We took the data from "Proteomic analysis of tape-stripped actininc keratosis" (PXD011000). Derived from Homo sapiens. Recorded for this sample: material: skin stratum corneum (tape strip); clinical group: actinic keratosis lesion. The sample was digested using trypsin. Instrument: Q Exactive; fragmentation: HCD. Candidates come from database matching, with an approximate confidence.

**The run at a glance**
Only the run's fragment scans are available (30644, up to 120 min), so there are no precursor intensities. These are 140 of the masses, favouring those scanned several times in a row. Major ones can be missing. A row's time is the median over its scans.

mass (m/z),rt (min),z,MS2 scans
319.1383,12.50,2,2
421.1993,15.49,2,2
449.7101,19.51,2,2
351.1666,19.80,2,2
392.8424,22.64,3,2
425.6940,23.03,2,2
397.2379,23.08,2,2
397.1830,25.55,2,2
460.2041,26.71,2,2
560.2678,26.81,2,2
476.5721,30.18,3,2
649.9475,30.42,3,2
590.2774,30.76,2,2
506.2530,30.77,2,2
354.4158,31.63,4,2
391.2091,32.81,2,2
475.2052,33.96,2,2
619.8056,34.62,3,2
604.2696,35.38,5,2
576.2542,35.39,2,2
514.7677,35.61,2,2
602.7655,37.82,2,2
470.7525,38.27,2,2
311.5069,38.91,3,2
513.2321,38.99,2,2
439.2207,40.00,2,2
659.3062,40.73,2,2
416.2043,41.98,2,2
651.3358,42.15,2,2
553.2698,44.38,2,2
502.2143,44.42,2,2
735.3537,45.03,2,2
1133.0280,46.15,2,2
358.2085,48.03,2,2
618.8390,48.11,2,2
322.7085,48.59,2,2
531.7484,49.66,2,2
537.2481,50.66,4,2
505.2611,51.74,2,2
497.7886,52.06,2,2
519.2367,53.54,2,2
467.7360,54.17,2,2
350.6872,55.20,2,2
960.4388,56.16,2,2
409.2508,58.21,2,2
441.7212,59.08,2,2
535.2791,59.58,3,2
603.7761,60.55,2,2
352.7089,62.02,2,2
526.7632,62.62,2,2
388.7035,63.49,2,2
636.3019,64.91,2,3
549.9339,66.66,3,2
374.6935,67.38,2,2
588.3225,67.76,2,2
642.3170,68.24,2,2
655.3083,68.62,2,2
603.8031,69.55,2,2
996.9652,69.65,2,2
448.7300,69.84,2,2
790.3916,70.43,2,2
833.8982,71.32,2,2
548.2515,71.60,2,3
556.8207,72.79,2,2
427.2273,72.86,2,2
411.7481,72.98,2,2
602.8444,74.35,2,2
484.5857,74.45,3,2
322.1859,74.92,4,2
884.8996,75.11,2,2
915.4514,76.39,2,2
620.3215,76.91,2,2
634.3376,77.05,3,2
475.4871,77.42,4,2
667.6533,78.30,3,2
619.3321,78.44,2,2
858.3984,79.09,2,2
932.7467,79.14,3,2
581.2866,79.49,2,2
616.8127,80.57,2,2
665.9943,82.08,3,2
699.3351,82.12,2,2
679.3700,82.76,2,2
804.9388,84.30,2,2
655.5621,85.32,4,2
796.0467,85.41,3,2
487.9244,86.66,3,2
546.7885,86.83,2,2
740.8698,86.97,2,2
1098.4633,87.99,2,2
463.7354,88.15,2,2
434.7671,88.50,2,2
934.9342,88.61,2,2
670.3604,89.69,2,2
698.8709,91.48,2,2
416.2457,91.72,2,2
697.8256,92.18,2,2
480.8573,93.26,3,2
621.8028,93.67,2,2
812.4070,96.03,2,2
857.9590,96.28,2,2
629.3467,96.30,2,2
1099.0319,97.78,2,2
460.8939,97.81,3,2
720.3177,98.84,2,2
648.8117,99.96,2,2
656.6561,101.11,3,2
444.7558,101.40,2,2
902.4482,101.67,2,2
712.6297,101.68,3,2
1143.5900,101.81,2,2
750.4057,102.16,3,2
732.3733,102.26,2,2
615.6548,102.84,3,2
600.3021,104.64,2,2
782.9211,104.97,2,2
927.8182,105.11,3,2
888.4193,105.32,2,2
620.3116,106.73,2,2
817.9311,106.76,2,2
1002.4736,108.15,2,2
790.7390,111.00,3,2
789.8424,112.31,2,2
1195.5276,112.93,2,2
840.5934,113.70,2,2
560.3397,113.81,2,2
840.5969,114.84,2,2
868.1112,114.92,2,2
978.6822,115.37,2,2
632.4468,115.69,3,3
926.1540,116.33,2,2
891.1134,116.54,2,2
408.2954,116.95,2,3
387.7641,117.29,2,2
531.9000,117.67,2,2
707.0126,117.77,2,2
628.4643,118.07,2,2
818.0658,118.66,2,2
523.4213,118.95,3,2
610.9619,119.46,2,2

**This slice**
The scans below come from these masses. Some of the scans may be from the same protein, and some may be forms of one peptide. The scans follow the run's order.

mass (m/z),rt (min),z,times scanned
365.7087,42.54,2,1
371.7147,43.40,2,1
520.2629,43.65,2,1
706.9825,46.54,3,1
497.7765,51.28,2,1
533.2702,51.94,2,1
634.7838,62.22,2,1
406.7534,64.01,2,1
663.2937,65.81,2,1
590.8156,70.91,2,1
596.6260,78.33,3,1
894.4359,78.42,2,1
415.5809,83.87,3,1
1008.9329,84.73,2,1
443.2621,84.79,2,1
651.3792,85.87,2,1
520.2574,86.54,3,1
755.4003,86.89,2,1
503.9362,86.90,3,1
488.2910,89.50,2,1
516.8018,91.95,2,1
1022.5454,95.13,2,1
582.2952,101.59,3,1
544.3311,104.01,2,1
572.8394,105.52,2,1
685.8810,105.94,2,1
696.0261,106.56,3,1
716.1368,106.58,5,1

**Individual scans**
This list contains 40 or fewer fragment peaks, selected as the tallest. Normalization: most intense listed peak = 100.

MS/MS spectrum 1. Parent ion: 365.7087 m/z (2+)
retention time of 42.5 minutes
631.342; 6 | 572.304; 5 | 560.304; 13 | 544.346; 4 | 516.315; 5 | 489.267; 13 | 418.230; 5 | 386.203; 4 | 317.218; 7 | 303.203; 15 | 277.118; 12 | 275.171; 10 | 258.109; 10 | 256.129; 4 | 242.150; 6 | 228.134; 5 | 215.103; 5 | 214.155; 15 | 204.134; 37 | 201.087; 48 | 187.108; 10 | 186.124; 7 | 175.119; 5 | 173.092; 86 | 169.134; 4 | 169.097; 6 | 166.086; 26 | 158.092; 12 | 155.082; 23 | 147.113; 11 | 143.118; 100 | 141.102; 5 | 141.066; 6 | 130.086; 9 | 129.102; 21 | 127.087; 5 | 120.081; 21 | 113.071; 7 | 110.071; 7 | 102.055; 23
Identified fragments:
m/z 129.102: y1-18
m/z 130.086: y1-17
m/z 143.118: a1
m/z 147.113: y1
m/z 186.124: y2-18
m/z 187.108: y2-17
m/z 204.134: y2
m/z 214.155: a2
m/z 242.150: b2
m/z 258.109: AAD internal
m/z 303.203: y3
m/z 418.230: y4
m/z 489.267: y5
m/z 560.304: y6
Candidate: [+57.0215]-LAADVGK
Confidence in the match: 90%
Protein: ADP/ATP translocase 2 (SLC25A5, P05141) (or a close relative)

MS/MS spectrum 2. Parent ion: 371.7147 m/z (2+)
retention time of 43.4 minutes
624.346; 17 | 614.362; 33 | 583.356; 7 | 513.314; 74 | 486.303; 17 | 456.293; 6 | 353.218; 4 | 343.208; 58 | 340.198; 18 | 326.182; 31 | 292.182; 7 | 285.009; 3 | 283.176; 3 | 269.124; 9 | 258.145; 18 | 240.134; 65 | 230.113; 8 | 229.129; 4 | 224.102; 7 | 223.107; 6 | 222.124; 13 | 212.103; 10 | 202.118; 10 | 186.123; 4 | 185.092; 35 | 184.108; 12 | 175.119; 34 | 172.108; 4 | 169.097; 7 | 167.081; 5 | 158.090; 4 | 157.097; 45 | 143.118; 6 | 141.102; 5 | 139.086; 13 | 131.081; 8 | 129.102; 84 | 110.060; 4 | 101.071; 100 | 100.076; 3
Identified fragments:
m/z 101.071: a1
m/z 141.102: PA-28 internal
m/z 158.090: y1-17
m/z 169.097: PA internal
m/z 175.119: y1
m/z 202.118: a2
m/z 212.103: b2-18
m/z 229.129: y2-17
m/z 230.113: b2
m/z 269.124: b3-18
m/z 326.182: y3-17
m/z 343.208: y3
m/z 456.293: y4
m/z 513.314: y5
m/z 614.362: y6
Candidate: [+57.0215]-ATGIPAR
Confidence in the match: 85%
Protein: Immunoglobulin kappa variable 3D-11 (IGKV3D-11, A0A0A0MRZ8) (or a close relative)

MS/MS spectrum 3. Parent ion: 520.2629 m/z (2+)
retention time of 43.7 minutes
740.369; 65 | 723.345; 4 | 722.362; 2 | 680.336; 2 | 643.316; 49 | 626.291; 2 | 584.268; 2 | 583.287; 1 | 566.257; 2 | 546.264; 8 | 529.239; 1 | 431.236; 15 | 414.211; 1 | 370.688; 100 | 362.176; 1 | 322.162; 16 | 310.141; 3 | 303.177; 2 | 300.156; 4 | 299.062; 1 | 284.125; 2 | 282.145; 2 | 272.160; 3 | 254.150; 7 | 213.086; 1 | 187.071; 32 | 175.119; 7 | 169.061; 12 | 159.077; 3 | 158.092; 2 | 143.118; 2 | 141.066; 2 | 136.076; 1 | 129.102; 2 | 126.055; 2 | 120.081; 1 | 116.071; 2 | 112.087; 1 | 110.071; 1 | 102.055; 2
Identified fragments:
m/z 102.055: a1
m/z 112.087: R-17 immonium
m/z 158.092: y1-17
m/z 159.077: a2
m/z 169.061: b2-18
m/z 175.119: y1
m/z 187.071: b2
m/z 213.086: PD internal
m/z 272.160: a3
m/z 282.145: b3-18
m/z 300.156: b3
m/z 303.177: y2
m/z 310.141: PPD internal
m/z 322.162: y5(2+)
m/z 362.176: y6-17(2+)
m/z 370.688: y6(2+)
m/z 414.211: y3-17
m/z 431.236: y3
m/z 529.239: y4-17
m/z 546.264: y4
m/z 566.257: PPDQQ internal
m/z 626.291: y5-17
m/z 643.316: y5
m/z 722.362: y6-18
m/z 723.345: y6-17
m/z 740.369: y6
Candidate: EGIPPDQQR
Confidence in the match: 99%
Protein: Ubiquitin-ribosomal protein eL40 fusion protein (UBA52, P62987) (or a close relative)

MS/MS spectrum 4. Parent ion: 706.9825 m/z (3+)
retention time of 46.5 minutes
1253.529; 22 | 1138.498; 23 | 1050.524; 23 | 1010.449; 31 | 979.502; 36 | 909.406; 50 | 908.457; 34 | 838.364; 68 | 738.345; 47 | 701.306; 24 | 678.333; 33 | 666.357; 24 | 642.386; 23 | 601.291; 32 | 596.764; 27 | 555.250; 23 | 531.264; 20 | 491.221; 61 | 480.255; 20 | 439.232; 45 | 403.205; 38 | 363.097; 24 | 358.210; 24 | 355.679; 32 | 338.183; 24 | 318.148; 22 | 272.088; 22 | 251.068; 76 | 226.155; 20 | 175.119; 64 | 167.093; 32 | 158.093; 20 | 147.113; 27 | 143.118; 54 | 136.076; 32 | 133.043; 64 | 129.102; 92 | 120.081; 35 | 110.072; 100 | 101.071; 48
Identified fragments:
m/z 101.071: Q immonium
m/z 110.072: H immonium
m/z 120.081: F immonium
m/z 133.043: C(cam) immonium
m/z 158.093: y1-17
m/z 175.119: y1
m/z 403.205: y4
m/z 491.221: b7(2+)
m/z 531.264: y5
m/z 555.250: b8(2+)
m/z 596.764: b9-18(2+)
m/z 601.291: b4
m/z 678.333: y6
m/z 701.306: precursor-17(3+)
m/z 738.345: b5
m/z 838.364: y7
m/z 909.406: y8
m/z 1010.449: y9
m/z 1138.498: y10
m/z 1253.529: y11
Candidate: [+57.0215]-RVQC[+57.0215]HQDQTAC[+57.0215]FQGNGR
Confidence in the match: 75%
Protein: Ly6/PLAUR domain-containing protein 5 (LYPD5, Q6UWN5), if the peptide is right

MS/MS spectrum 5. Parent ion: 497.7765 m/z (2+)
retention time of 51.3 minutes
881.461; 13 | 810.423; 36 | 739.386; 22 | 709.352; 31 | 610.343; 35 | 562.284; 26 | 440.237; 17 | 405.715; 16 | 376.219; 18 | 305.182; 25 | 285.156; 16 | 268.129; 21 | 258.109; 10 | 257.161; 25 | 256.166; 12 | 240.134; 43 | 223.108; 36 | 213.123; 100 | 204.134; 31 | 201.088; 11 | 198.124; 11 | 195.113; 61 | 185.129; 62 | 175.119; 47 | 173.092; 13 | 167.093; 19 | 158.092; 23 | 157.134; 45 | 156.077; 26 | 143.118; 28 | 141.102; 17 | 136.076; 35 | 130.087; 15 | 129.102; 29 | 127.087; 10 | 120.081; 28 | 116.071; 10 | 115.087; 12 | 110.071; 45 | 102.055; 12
Identified fragments:
m/z 102.055: E immonium
m/z 110.071: H immonium
m/z 157.134: a2
m/z 158.092: y1-17
m/z 175.119: y1
m/z 185.129: b2
m/z 256.166: b3
m/z 258.109: AEG internal
m/z 405.715: y7(2+)
m/z 440.237: y3
m/z 610.343: y5
m/z 739.386: y6
m/z 810.423: y7
m/z 881.461: y8
Candidate: LAAEGLAH[+57.0215]R
Confidence in the match: 75%
Protein: Protein FAM25A (FAM25A, B3EWG3), if the peptide is right

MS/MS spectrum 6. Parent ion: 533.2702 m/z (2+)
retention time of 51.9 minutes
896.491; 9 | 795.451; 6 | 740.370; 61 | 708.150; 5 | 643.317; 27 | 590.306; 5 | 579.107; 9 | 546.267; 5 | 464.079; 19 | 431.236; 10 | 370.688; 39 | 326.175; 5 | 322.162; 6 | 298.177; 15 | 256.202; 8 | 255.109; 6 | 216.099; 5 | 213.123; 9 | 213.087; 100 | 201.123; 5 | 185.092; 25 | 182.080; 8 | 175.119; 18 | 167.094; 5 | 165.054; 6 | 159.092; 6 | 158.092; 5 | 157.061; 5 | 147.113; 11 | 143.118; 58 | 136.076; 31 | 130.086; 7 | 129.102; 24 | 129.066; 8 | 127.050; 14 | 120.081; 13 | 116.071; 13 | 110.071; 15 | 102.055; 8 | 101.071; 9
Against scan 3, this peptide measures about 26.01 Da heavier. Shared peaks include scan 3's y1, y3, y4, y5, y5(2+), y6 and y6(2+). Shifted by that mass: scan 3's b2 to 213.087, b3 to 326.175.
Identified fragments:
m/z 101.071: Q immonium
m/z 102.055: E immonium
m/z 158.092: y1-17
m/z 175.119: y1
m/z 185.092: a2
m/z 213.087: b2
m/z 298.177: a3
m/z 322.162: y5(2+)
m/z 326.175: b3
m/z 370.688: y6(2+)
m/z 431.236: y3
m/z 546.267: y4
m/z 643.317: y5
m/z 740.370: y6
Candidate: [+26.0157]-EGIPPDQQR
Confidence in the match: 85%
Protein: Ubiquitin-ribosomal protein eL40 fusion protein (UBA52, P62987) (or a close relative)

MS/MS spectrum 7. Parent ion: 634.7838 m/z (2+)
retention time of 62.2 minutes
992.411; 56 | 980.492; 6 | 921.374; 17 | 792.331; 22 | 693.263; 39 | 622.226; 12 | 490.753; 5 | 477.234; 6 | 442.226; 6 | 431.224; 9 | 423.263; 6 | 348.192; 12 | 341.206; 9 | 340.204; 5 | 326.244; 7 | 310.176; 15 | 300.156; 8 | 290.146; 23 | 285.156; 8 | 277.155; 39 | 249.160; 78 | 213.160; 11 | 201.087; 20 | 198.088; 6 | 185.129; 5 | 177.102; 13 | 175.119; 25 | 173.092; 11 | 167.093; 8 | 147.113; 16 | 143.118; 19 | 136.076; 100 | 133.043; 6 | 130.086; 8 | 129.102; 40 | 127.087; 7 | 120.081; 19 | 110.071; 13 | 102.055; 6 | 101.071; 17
Identified fragments:
m/z 102.055: E immonium
m/z 133.043: C(cam) immonium
m/z 136.076: Y immonium
m/z 173.092: AE-28 internal
m/z 175.119: y1
m/z 185.129: LA internal
m/z 201.087: AE internal
m/z 249.160: a2
m/z 277.155: b2
m/z 290.146: y2
m/z 300.156: AEV internal
m/z 348.192: b3
m/z 477.234: b4
m/z 622.226: y5
m/z 693.263: y6
m/z 792.331: y7
m/z 921.374: y8
m/z 992.411: y9
Candidate: YLAEVAC[+57.0215]GDDR
Confidence in the match: 99%
Protein: 14-3-3 protein theta (YWHAQ, P27348)

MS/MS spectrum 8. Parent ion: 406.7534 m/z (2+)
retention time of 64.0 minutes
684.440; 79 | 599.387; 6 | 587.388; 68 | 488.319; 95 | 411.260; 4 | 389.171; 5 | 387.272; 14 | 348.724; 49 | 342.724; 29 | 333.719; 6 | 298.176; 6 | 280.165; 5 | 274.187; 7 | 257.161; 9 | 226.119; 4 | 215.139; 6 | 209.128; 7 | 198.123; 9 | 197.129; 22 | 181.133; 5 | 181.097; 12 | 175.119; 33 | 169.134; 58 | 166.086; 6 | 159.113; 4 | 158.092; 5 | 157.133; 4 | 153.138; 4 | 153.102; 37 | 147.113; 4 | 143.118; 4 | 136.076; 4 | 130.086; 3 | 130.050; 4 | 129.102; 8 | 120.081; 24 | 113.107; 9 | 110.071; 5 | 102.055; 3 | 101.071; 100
Identified fragments:
m/z 101.071: a1
m/z 158.092: y1-17
m/z 169.134: PV-28 internal
m/z 175.119: y1
m/z 197.129: PV internal
m/z 198.123: a2
m/z 215.139: TL internal
m/z 226.119: b2
m/z 257.161: y2-17
m/z 274.187: y2
m/z 280.165: PVT-18 internal
m/z 298.176: PVT internal
m/z 333.719: y6-18(2+)
m/z 342.724: y6(2+)
m/z 387.272: y3
m/z 411.260: PVTL internal
m/z 488.319: y4
m/z 587.388: y5
m/z 684.440: y6
Candidate: [+57.0215]-APVTLVR
Confidence in the match: 85%
Protein: Ly6/PLAUR domain-containing protein 5 (LYPD5, Q6UWN5)

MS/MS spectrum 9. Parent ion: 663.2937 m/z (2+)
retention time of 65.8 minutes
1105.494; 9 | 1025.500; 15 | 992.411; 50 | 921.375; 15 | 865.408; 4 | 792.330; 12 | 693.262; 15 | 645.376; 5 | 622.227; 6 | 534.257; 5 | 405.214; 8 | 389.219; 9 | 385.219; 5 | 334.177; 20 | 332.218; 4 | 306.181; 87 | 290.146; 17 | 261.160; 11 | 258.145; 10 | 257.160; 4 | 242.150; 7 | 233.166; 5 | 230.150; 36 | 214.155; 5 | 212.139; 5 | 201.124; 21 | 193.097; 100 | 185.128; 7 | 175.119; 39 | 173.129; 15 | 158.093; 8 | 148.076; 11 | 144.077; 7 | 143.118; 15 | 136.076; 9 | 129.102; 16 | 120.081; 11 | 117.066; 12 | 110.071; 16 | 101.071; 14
Relative to scan 7, the neutral mass is about 57.02 Da heavier. The peaks in common include that scan's y1, y2, y5, y6, y7, y8 and y9. Shifted by that mass: scan 7's b2 to 334.177, b3 to 405.214, b4 to 534.257.
Identified fragments:
m/z 136.076: Y immonium
m/z 158.093: y1-17
m/z 175.119: y1
m/z 185.128: LA internal
m/z 193.097: a1
m/z 290.146: y2
m/z 306.181: a2
m/z 334.177: b2
m/z 405.214: b3
m/z 534.257: b4
m/z 622.227: y5
m/z 693.262: y6
m/z 792.330: y7
m/z 921.375: y8
m/z 992.411: y9
m/z 1105.494: y10
Candidate: [+57.0215]-YLAEVAC[+57.0215]GDDR
Confidence in the match: 85%
Protein: 14-3-3 protein theta (YWHAQ, P27348)

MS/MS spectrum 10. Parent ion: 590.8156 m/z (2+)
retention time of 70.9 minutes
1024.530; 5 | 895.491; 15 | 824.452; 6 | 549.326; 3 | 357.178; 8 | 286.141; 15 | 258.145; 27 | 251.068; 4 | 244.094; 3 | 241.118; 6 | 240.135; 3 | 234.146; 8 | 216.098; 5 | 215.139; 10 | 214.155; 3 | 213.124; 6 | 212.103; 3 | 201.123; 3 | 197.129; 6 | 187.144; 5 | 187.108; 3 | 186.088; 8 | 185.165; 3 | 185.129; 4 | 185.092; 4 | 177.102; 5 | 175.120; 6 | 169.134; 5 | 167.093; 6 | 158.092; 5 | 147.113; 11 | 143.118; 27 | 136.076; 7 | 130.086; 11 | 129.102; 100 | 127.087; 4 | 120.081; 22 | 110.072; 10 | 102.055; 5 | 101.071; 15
Identified fragments:
m/z 101.071: Q immonium
m/z 102.055: E immonium
m/z 120.081: F immonium
m/z 129.102: a1
m/z 130.086: y1-17
m/z 147.113: y1
m/z 187.144: TI-28 internal
m/z 197.129: TI-18 internal
m/z 201.123: IS internal
m/z 215.139: TI internal
m/z 234.146: y2
m/z 258.145: a2
m/z 286.141: b2
m/z 357.178: b3
m/z 549.326: y5
m/z 824.452: y7
m/z 895.491: y8
m/z 1024.530: y9
Candidate: [+57.0215]-VEAFQTTISK
Confidence in the match: 85%
Protein: Proteasome activator complex subunit 2 (PSME2, Q9UL46)

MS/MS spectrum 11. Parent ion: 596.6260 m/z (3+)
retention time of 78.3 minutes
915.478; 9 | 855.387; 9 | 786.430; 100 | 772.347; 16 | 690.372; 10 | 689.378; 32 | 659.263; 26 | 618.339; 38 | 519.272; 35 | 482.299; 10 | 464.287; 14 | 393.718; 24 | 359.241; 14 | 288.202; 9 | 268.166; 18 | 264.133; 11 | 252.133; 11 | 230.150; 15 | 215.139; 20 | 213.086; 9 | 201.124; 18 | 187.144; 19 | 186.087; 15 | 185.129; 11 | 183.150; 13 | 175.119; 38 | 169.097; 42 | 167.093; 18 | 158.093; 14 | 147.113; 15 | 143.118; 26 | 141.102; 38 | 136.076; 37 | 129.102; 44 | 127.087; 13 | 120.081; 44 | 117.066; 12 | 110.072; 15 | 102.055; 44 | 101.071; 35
Identified fragments:
m/z 101.071: a1
m/z 102.055: E immonium
m/z 141.102: PA-28 internal
m/z 158.093: a2
m/z 169.097: PA internal
m/z 175.119: y1
m/z 185.129: AL internal
m/z 186.087: b2
m/z 187.144: IT-28 internal
m/z 215.139: IT internal
m/z 268.166: PAV internal
m/z 288.202: y2
m/z 359.241: y3
m/z 393.718: y7(2+)
m/z 519.272: y4
m/z 618.339: y5
m/z 659.263: b6
m/z 689.378: y6
m/z 772.347: b7
m/z 786.430: y7
m/z 855.387: b8-18
m/z 915.478: y8
Candidate: [+57.0215]-AGDKDDITEPAVC[+57.0215]ALR
Confidence in the match: 70%
Protein: Junction plakoglobin (JUP, P14923), if the peptide is right

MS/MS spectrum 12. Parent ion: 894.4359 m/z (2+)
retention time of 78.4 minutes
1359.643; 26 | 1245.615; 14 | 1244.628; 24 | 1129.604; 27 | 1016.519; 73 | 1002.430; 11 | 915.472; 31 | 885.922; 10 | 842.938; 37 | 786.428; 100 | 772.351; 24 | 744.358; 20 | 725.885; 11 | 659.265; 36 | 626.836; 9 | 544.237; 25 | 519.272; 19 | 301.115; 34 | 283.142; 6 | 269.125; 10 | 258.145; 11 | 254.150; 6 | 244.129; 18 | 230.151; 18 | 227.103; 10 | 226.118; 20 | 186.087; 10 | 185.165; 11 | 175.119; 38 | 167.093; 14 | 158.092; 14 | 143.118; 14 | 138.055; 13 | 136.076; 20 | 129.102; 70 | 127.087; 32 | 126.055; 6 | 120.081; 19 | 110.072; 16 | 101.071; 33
Identified fragments:
m/z 101.071: a1
m/z 158.092: a2
m/z 175.119: y1
m/z 186.087: b2
m/z 227.103: EP internal
m/z 244.129: DK internal
m/z 301.115: b3
m/z 519.272: y4
m/z 544.237: b5
m/z 659.265: b6
m/z 772.351: b7
m/z 786.428: y7
m/z 885.922: precursor-17(2+)
m/z 915.472: y8
m/z 1002.430: b9
m/z 1016.519: y9
m/z 1129.604: y10
m/z 1244.628: y11
m/z 1359.643: y12
Candidate: [+57.0215]-AGDKDDITEPAVC[+57.0215]ALR
Confidence in the match: 70%
Protein: Junction plakoglobin (JUP, P14923), if the peptide is right

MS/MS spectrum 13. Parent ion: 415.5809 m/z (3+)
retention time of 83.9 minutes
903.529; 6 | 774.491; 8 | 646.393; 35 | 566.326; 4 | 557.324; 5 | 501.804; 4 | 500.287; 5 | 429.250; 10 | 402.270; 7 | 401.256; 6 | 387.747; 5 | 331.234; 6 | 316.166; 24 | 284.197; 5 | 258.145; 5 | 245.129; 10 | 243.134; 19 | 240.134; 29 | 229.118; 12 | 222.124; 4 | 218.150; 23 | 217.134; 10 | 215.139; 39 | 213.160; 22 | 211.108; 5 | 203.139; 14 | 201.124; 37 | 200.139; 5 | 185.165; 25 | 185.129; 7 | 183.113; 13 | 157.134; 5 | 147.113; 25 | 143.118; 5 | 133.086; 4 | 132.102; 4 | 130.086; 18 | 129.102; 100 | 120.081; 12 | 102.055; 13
Identified fragments:
m/z 102.055: E immonium
m/z 120.081: F immonium
m/z 129.102: y1-18
m/z 130.086: y1-17
m/z 147.113: y1
m/z 157.134: AI-28 internal
m/z 185.129: AI internal
m/z 200.139: y2-18
m/z 201.124: y2-17
m/z 211.108: EV-18 internal
m/z 215.139: a2
m/z 217.134: PF-28 internal
m/z 218.150: y2
m/z 229.118: EV internal
m/z 240.134: EK-18 internal
m/z 243.134: b2
m/z 245.129: PF internal
m/z 258.145: EK internal
m/z 316.166: PFA internal
m/z 331.234: y3
m/z 387.747: y7(2+)
m/z 402.270: y4
m/z 429.250: PFAI internal
m/z 500.287: PFAIA internal
m/z 501.804: y9(2+)
m/z 557.324: y10-18(2+)
m/z 566.326: y10(2+)
m/z 646.393: y6
m/z 774.491: y7
m/z 903.529: y8
Candidate: IEVEKPFAIAK
Confidence in the match: 99%
Protein: Peptidyl-prolyl cis-trans isomerase B (PPIB, P23284)

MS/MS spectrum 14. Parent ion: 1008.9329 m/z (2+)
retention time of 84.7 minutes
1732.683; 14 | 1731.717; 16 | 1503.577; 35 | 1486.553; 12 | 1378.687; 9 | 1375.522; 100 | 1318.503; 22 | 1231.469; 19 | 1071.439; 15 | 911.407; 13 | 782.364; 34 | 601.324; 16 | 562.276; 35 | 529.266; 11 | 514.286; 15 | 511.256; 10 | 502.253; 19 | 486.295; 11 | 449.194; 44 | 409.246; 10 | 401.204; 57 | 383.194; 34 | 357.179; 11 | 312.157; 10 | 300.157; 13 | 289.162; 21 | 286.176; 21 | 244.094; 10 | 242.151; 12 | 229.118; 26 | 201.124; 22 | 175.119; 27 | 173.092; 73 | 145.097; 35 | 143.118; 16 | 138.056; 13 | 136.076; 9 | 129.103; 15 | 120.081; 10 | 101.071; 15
Identified fragments:
m/z 101.071: Q immonium
m/z 136.076: Y immonium
m/z 145.097: a2
m/z 173.092: b2
m/z 175.119: y1
m/z 201.124: ID-28 internal
m/z 229.118: ID internal
m/z 242.151: LQ internal
m/z 286.176: b3
m/z 289.162: y2
m/z 300.157: AID internal
m/z 357.179: DLQ internal
m/z 383.194: b4-18
m/z 401.204: b4
m/z 449.194: y3
m/z 486.295: a5
m/z 514.286: b5
m/z 562.276: y4
m/z 782.364: y6
m/z 911.407: y7
m/z 1071.439: y8
m/z 1231.469: y9
m/z 1318.503: y10
m/z 1375.522: y11
m/z 1486.553: y12-17
m/z 1503.577: y12
Candidate: TAIDLQGSC[+57.0215]C[+57.0215]EGYLC[+57.0215]NR
Confidence in the match: 99%
Protein: Ly6/PLAUR domain-containing protein 5 (LYPD5, Q6UWN5)

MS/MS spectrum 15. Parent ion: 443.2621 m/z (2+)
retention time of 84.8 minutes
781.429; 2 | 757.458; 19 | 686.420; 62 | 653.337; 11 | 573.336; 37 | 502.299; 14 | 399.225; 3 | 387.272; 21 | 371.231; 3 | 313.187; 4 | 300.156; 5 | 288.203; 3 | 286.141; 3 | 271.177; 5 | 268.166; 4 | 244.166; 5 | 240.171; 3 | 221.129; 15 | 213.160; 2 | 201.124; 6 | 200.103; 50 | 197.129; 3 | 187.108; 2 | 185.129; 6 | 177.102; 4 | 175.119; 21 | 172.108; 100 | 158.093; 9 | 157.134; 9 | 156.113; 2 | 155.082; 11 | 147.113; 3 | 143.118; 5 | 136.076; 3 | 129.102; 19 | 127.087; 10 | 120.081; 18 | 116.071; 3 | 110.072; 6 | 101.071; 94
Identified fragments:
m/z 101.071: a1
m/z 157.134: AL-28 internal
m/z 158.093: y1-17
m/z 172.108: a2
m/z 175.119: y1
m/z 185.129: AL internal
m/z 200.103: b2
m/z 213.160: VL internal
m/z 271.177: y2-17
m/z 286.141: ADV internal
m/z 288.203: y2
m/z 300.156: LAD internal
m/z 313.187: b3
m/z 387.272: y3
m/z 399.225: LADV internal
m/z 502.299: y4
m/z 573.336: y5
m/z 686.420: y6
m/z 757.458: y7
Candidate: [+57.0215]-AALADVLR
Confidence in the match: 85%
Protein: Echinoderm microtubule-associated protein-like 4 (EML4, Q9HC35)

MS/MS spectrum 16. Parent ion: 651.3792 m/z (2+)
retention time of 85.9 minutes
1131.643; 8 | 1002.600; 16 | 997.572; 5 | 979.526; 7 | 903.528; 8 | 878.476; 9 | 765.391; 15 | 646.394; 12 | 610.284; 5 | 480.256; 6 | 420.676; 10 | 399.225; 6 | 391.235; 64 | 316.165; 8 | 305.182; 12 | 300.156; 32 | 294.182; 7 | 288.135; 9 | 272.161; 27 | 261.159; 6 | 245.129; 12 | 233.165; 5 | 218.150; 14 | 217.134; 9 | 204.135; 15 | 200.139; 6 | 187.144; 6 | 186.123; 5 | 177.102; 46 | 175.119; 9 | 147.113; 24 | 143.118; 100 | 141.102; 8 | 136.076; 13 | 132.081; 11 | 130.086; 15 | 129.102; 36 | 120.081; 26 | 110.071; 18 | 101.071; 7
Relative to scan 13, the neutral mass is about 57.02 Da heavier. Recurring here: that scan's y1, y2, y6 and y8. Shifted by that mass: that scan's b2 to 300.156.
Identified fragments:
m/z 120.081: F immonium
m/z 129.102: y1-18
m/z 130.086: y1-17
m/z 143.118: a1
m/z 147.113: y1
m/z 200.139: y2-18
m/z 217.134: PF-28 internal
m/z 218.150: y2
m/z 245.129: PF internal
m/z 272.161: a2
m/z 300.156: b2
m/z 316.165: PFA internal
m/z 399.225: b3
m/z 646.394: y6
m/z 903.528: y8
m/z 1002.600: y9
m/z 1131.643: y10
Candidate: [+57.0215]-IEVEKPFAIAK
Confidence in the match: 85%
Protein: Peptidyl-prolyl cis-trans isomerase B (PPIB, P23284)

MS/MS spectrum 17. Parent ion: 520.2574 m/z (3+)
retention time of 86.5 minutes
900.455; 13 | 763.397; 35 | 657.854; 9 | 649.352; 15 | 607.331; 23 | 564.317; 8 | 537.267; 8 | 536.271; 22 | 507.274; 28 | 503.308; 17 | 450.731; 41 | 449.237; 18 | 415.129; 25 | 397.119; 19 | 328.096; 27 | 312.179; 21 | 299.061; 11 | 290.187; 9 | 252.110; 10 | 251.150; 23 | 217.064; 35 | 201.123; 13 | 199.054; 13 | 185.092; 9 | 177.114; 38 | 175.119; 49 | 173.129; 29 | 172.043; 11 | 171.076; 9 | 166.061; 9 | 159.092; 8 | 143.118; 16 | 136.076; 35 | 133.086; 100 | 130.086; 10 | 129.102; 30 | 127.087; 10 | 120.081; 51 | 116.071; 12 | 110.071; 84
Identified fragments: no ion series assigned
Candidate: no confident match

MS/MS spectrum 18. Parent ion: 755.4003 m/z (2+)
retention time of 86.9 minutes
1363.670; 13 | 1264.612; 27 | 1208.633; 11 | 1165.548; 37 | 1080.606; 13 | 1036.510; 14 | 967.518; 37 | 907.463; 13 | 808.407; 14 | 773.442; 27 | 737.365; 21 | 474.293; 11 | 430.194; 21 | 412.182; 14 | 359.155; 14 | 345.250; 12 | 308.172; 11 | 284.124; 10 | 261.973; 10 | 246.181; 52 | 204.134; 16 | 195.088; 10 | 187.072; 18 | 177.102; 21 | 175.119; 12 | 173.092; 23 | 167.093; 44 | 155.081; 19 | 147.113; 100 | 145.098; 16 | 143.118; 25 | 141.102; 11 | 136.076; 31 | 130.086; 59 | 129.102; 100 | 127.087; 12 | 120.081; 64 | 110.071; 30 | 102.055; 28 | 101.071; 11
Identified fragments:
m/z 102.055: E immonium
m/z 110.071: H immonium
m/z 129.102: y1-18
m/z 130.086: y1-17
m/z 145.098: a2
m/z 147.113: y1
m/z 155.081: b2-18
m/z 173.092: b2
m/z 187.072: EG internal
m/z 246.181: y2
m/z 284.124: b3-18
m/z 308.172: IH[+57.0215] internal
m/z 345.250: y3
m/z 359.155: b4
m/z 412.182: b5-18
m/z 430.194: b5
m/z 474.293: y4
m/z 737.365: b7
m/z 773.442: y7
m/z 907.463: b9
m/z 967.518: y8
m/z 1036.510: b10
m/z 1080.606: y9
m/z 1165.548: b11
m/z 1264.612: b12
Candidate: ATEGAIH[+57.0215]AVEEVVK
Confidence in the match: 90%
Protein: Protein FAM25A (FAM25A, B3EWG3)

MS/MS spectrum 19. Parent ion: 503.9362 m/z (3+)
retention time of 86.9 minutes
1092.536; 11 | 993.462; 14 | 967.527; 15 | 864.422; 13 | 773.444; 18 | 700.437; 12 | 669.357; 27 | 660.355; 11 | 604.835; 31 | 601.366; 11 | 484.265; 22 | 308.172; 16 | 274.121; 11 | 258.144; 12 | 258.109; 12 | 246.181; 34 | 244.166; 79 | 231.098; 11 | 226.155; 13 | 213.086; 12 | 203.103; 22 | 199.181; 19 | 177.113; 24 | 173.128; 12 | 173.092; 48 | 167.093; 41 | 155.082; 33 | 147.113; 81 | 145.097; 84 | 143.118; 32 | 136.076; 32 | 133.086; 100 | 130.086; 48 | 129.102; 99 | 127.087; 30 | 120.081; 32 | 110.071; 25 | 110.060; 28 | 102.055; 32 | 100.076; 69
Same neutral mass as scan 18, in a different charge state and at about the same time. The peaks in common include that scan's b2, y1, y2, y7 and y8.
Identified fragments:
m/z 102.055: E immonium
m/z 110.071: H immonium
m/z 129.102: y1-18
m/z 130.086: y1-17
m/z 145.097: a2
m/z 147.113: y1
m/z 155.082: b2-18
m/z 173.092: b2
m/z 173.128: y3(2+)
m/z 246.181: y2
m/z 258.109: EGA internal
m/z 484.265: y8(2+)
m/z 604.835: y11(2+)
m/z 660.355: y12-18(2+)
m/z 669.357: y12(2+)
m/z 773.444: y7
m/z 967.527: y8
Candidate: ATEGAIH[+57.0215]AVEEVVK
Confidence in the match: 70%
Next best: ATEGAIHAVE[+57.0215]EVVK - 10%; ATEGAIHAVEE[+57.0215]VVK - 10%
Protein: Protein FAM25A (FAM25A, B3EWG3)

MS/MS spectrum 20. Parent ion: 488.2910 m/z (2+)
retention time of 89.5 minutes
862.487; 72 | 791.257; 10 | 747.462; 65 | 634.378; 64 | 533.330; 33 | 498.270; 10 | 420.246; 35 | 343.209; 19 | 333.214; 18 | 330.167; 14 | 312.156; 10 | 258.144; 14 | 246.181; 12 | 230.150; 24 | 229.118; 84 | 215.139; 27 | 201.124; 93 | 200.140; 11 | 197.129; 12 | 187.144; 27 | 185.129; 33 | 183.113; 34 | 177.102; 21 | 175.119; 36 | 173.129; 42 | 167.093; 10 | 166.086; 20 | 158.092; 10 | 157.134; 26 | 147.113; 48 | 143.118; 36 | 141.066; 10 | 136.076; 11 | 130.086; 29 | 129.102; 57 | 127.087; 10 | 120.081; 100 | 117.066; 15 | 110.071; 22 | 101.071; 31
Identified fragments:
m/z 129.102: y1-18
m/z 130.086: y1-17
m/z 147.113: y1
m/z 187.144: IT-28 internal
m/z 197.129: IT-18 internal
m/z 201.124: a2
m/z 215.139: IT internal
m/z 229.118: b2
m/z 246.181: y2
m/z 312.156: DIT-18 internal
m/z 330.167: DIT internal
m/z 333.214: y3
m/z 420.246: y4
m/z 533.330: y5
m/z 634.378: y6
m/z 747.462: y7
m/z 862.487: y8
Candidate: IDITLSSVK
Confidence in the match: 99%
Protein: Galectin-3-binding protein (LGALS3BP, Q08380)

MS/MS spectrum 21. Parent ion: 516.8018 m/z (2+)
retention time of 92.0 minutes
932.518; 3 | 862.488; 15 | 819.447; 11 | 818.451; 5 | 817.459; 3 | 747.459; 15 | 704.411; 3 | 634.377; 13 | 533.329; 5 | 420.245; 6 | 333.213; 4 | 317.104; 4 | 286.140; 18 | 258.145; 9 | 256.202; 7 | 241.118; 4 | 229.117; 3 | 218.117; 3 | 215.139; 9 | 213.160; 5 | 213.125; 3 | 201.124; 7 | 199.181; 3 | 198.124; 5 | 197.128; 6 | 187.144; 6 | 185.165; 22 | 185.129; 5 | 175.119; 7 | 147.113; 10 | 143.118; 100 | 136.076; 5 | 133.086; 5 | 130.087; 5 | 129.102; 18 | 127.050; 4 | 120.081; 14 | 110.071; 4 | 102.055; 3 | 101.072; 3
Relative to scan 20, this peptide measures about 57.02 Da heavier. Recurring here: that scan's y1, y3, y4, y5, y6, y7 and y8. Shifted by that mass: that scan's b2 to 286.140.
Identified fragments:
m/z 129.102: y1-18
m/z 130.087: y1-17
m/z 143.118: a1
m/z 147.113: y1
m/z 187.144: IT-28 internal
m/z 197.128: IT-18 internal
m/z 201.124: LS internal
m/z 215.139: IT internal
m/z 229.117: DI internal
m/z 258.145: a2
m/z 286.140: b2
m/z 333.213: y3
m/z 420.245: y4
m/z 533.329: y5
m/z 634.377: y6
m/z 747.459: y7
m/z 862.488: y8
Candidate: [+57.0215]-IDITLSSVK
Confidence in the match: 85%
Protein: Galectin-3-binding protein (LGALS3BP, Q08380)

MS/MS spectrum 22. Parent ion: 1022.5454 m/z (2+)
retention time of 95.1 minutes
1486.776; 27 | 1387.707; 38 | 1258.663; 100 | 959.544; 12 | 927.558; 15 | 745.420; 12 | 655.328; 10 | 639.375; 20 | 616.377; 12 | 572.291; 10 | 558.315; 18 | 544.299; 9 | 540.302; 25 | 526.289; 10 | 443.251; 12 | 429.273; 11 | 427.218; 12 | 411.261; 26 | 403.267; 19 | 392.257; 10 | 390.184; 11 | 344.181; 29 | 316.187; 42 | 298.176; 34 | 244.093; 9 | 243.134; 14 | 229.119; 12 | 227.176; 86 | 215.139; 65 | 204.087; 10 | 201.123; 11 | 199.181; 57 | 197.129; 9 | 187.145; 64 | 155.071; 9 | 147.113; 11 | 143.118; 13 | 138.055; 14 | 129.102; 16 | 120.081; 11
Identified fragments:
m/z 129.102: y1-18
m/z 147.113: y1
m/z 187.145: a2
m/z 197.129: b2-18
m/z 201.123: y2-17
m/z 215.139: b2
m/z 229.119: EV internal
m/z 243.134: LE internal
m/z 244.093: EN internal
m/z 298.176: b3-18
m/z 316.187: b3
m/z 344.181: TLE internal
m/z 403.267: y3
m/z 411.261: b4-18
m/z 429.273: b4
m/z 443.251: TLEV internal
m/z 540.302: b5-18
m/z 558.315: b5
m/z 616.377: y5
m/z 639.375: b6-18
m/z 745.420: y6
m/z 959.544: y8
m/z 1258.663: y11
m/z 1387.707: y12
m/z 1486.776: y13
Candidate: TITLEVEPSDTIENVK[+57.0215]AK
Confidence in the match: 75%
Protein: Ubiquitin-ribosomal protein eL40 fusion protein (UBA52, P62987) (or a close relative), if the peptide is right

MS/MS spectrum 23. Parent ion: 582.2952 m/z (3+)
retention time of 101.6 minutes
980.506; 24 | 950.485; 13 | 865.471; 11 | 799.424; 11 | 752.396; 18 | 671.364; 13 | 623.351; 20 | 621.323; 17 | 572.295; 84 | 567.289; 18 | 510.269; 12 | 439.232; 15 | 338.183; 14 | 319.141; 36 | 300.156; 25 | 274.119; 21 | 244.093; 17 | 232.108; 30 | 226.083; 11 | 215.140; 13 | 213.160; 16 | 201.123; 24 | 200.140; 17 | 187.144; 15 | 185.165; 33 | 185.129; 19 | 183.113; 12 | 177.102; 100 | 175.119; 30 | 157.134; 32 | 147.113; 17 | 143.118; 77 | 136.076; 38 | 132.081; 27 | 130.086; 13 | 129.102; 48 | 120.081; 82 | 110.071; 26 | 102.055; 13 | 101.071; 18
Identified fragments:
m/z 101.071: Q immonium
m/z 102.055: E immonium
m/z 110.071: H immonium
m/z 120.081: F immonium
m/z 136.076: Y immonium
m/z 175.119: y1
m/z 177.102: a1
m/z 187.144: LT-28 internal
m/z 215.140: LT internal
m/z 226.083: NE-18 internal
m/z 244.093: NE internal
m/z 319.141: b2
m/z 338.183: y2
m/z 572.295: y4
m/z 671.364: y5
m/z 799.424: y6
Candidate: [+57.0215]-FNLTGLNEQVPHYR
Confidence in the match: 40%
Protein: Casein kinase II subunit beta (CSNK2B, P67870), if the peptide is right

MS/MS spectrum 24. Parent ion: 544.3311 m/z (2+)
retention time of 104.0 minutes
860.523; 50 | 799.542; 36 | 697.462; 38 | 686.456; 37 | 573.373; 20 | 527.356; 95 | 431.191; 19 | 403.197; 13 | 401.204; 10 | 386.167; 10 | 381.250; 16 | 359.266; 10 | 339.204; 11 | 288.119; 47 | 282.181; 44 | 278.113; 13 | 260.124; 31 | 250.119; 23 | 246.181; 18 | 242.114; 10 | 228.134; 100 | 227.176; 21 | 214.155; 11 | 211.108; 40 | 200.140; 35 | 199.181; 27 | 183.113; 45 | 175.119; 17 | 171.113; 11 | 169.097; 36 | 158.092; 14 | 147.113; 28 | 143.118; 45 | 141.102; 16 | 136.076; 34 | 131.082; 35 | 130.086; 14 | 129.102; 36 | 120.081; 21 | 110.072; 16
Identified fragments:
m/z 129.102: y1-18
m/z 130.086: y1-17
m/z 136.076: Y immonium
m/z 141.102: PA-28 internal
m/z 143.118: GI-28 internal
m/z 147.113: y1
m/z 169.097: PA internal
m/z 171.113: GI internal
m/z 200.140: a2
m/z 211.108: b2-17
m/z 228.134: b2
m/z 246.181: y2
m/z 250.119: NY-28 internal
m/z 278.113: NY internal
m/z 282.181: IPA internal
m/z 339.204: GIPA internal
m/z 359.266: y3
m/z 381.250: PAIV internal
m/z 431.191: b4-17
m/z 527.356: y5
m/z 697.462: y7
m/z 860.523: y8
Candidate: LNYGIPAIVK
Confidence in the match: 99%
Protein: Junction plakoglobin (JUP, P14923)

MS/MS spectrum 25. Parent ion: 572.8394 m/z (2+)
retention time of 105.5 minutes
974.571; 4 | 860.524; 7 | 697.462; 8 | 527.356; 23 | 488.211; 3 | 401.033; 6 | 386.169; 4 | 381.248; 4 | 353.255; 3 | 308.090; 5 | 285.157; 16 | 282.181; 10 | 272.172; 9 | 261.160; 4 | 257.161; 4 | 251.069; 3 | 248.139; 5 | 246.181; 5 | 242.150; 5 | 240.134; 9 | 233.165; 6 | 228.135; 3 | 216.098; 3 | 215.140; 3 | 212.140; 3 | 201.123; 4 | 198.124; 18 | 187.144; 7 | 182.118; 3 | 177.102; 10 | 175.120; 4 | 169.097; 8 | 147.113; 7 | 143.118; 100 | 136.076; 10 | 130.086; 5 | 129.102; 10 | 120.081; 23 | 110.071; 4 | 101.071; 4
Relative to scan 24, this peptide measures about 57.02 Da heavier. Shared peaks include scan 24's y1, y2, y5, y7 and y8. Shifted by that mass: scan 24's b2 to 285.157.
Identified fragments:
m/z 129.102: y1-18
m/z 130.086: y1-17
m/z 136.076: Y immonium
m/z 143.118: a1
m/z 147.113: y1
m/z 169.097: PA internal
m/z 246.181: y2
m/z 257.161: a2
m/z 282.181: IPA internal
m/z 285.157: b2
m/z 381.248: PAIV internal
m/z 488.211: b4-17
m/z 527.356: y5
m/z 697.462: y7
m/z 860.524: y8
m/z 974.571: y9
Candidate: [+57.0215]-LNYGIPAIVK
Confidence in the match: 85%
Protein: Junction plakoglobin (JUP, P14923)

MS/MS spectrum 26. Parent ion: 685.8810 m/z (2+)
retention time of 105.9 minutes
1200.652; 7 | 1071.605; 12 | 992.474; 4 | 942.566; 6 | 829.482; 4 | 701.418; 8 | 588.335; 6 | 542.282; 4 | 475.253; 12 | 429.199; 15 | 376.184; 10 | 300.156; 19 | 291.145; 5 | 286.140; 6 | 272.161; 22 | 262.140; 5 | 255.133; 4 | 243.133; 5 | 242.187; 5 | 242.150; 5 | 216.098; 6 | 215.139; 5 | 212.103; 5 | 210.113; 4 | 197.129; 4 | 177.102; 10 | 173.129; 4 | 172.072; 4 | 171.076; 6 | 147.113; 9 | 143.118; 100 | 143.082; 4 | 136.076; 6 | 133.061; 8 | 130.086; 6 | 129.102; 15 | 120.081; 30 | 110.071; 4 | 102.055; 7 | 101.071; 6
Identified fragments:
m/z 101.071: Q immonium
m/z 102.055: E immonium
m/z 129.102: y1-18
m/z 130.086: y1-17
m/z 143.118: a1
m/z 147.113: y1
m/z 215.139: EL-28 internal
m/z 242.150: LQ internal
m/z 243.133: EL internal
m/z 262.140: y2
m/z 272.161: a2
m/z 300.156: b2
m/z 376.184: y3
m/z 429.199: b3
m/z 475.253: y4
m/z 542.282: b4
m/z 588.335: y5
m/z 701.418: y6
m/z 829.482: y7
m/z 942.566: y8
m/z 1071.605: y9
m/z 1200.652: y10
Candidate: [+57.0215]-IEELQLIVNDK
Confidence in the match: 85%
Protein: 26S proteasome regulatory subunit 8 (PSMC5, P62195)

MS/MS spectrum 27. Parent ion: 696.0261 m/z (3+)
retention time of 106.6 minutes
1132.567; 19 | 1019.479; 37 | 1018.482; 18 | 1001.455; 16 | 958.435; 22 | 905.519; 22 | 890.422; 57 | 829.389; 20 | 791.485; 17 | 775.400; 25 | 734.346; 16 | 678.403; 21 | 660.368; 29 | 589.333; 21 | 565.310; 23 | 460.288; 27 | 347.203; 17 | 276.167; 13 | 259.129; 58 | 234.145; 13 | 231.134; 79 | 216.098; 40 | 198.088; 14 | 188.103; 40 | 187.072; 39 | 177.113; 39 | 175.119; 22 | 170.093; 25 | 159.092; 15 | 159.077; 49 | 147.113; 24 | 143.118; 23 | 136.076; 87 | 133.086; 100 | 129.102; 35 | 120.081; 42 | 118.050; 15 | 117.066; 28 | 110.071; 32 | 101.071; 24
Identified fragments:
m/z 101.071: Q immonium
m/z 110.071: H immonium
m/z 117.066: a1
m/z 136.076: Y immonium
m/z 159.077: DA-28 internal
m/z 175.119: y1
m/z 187.072: DA internal
m/z 188.103: a2
m/z 198.088: b2-18
m/z 216.098: b2
m/z 276.167: y2
m/z 347.203: y3
m/z 460.288: y4
m/z 565.310: b5
m/z 589.333: y5
m/z 660.368: y6
m/z 775.400: y7
m/z 791.485: b7
m/z 890.422: y8
m/z 905.519: b8
m/z 1001.455: y9-17
m/z 1018.482: y9
Candidate: [+57.0215]-SAIVHLINYQDDAELATR
Confidence in the match: 60%
Next best: SAIVH[+57.0215]LINYQDDAELATR - 5%
Protein: Junction plakoglobin (JUP, P14923), if the peptide is right

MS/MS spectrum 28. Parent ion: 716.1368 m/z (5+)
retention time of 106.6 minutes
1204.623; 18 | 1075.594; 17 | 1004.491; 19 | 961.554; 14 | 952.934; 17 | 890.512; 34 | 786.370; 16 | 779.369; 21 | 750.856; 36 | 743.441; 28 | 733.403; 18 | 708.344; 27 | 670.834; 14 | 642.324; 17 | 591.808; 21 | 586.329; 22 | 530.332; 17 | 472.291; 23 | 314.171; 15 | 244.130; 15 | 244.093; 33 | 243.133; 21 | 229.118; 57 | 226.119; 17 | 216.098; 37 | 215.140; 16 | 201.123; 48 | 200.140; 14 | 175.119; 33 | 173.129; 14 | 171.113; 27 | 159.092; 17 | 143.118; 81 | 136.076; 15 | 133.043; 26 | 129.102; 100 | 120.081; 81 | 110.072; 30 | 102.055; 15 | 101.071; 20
Identified fragments:
m/z 102.055: E immonium
m/z 110.072: H immonium
m/z 120.081: F immonium
m/z 133.043: C(cam) immonium
m/z 143.118: a2
m/z 171.113: b2
m/z 175.119: y1
m/z 216.098: SAG internal
m/z 226.119: AGP internal
m/z 472.291: y4
m/z 586.329: y5
m/z 591.808: y11(2+)
m/z 642.324: y12(2+)
m/z 733.403: y6
m/z 750.856: y14(2+)
m/z 786.370: y15(2+)
m/z 952.934: b17(2+)
Candidate: GLTEGLH[+57.0215]GFHVHEFGDNTAGC[+57.0215]TSAGPHFNPLSR
Confidence in the match: 10%
Next best: GLTEGLHGFH[+57.0215]VHEFGDNTAGC[+57.0215]TSAGPHFNPLSR - 10%; GLTEGLHGFHVH[+57.0215]EFGDNTAGC[+57.0215]TSAGPHFNPLSR - 10%
Protein: Superoxide dismutase [Cu-Zn] (SOD1, P00441), if the peptide is right

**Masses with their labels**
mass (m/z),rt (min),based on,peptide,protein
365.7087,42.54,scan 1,[+57.0215]-LAADVGK,SLC25A5 (or a close relative)
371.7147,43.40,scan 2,[+57.0215]-ATGIPAR,IGKV3D-11 (or a close relative)
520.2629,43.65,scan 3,EGIPPDQQR,UBA52 (or a close relative)
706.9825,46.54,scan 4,[+57.0215]-RVQC[+57.0215]HQDQTAC[+57.0215]FQGNGR (uncertain),"LYPD5, if the peptide is right"
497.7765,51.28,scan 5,LAAEGLAH[+57.0215]R (uncertain),"FAM25A, if the peptide is right"
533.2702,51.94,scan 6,[+26.0157]-EGIPPDQQR,UBA52 (or a close relative)
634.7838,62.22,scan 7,YLAEVAC[+57.0215]GDDR,YWHAQ
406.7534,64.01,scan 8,[+57.0215]-APVTLVR,LYPD5
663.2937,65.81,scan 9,[+57.0215]-YLAEVAC[+57.0215]GDDR,YWHAQ
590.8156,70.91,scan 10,[+57.0215]-VEAFQTTISK,PSME2
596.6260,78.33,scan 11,[+57.0215]-AGDKDDITEPAVC[+57.0215]ALR (uncertain),"JUP, if the peptide is right"
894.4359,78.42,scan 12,[+57.0215]-AGDKDDITEPAVC[+57.0215]ALR (uncertain),"JUP, if the peptide is right"
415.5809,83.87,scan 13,IEVEKPFAIAK,PPIB
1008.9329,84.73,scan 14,TAIDLQGSC[+57.0215]C[+57.0215]EGYLC[+57.0215]NR,LYPD5
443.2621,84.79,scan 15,[+57.0215]-AALADVLR,EML4
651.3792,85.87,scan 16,[+57.0215]-IEVEKPFAIAK,PPIB
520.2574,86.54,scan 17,unknown,-
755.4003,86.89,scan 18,ATEGAIH[+57.0215]AVEEVVK,FAM25A
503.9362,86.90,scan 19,ATEGAIH[+57.0215]AVEEVVK (site uncertain),FAM25A
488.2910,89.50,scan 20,IDITLSSVK,LGALS3BP
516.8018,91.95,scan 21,[+57.0215]-IDITLSSVK,LGALS3BP
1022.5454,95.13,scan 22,TITLEVEPSDTIENVK[+57.0215]AK (uncertain),"UBA52 (or a close relative), if the peptide is right"
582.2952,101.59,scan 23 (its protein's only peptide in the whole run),[+57.0215]-FNLTGLNEQVPHYR (only a guess),"CSNK2B, if the peptide is right (rests on one peptide)"
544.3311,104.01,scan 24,LNYGIPAIVK,JUP
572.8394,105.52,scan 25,[+57.0215]-LNYGIPAIVK,JUP
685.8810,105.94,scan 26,[+57.0215]-IEELQLIVNDK,PSMC5
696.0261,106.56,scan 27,[+57.0215]-SAIVHLINYQDDAELATR (uncertain),"JUP, if the peptide is right"
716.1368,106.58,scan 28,GLTEGLH[+57.0215]GFHVHEFGDNTAGC[+57.0215]TSAGPHFNPLSR (only a guess),"SOD1, if the peptide is right"

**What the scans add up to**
- Scans 8 and 14: 2 peptides of Ly6/PLAUR domain-containing protein 5 (LYPD5, Q6UWN5). These scans cover residues 68-74 and 199-215 of its 251 residues. Scan 4 may belong here too.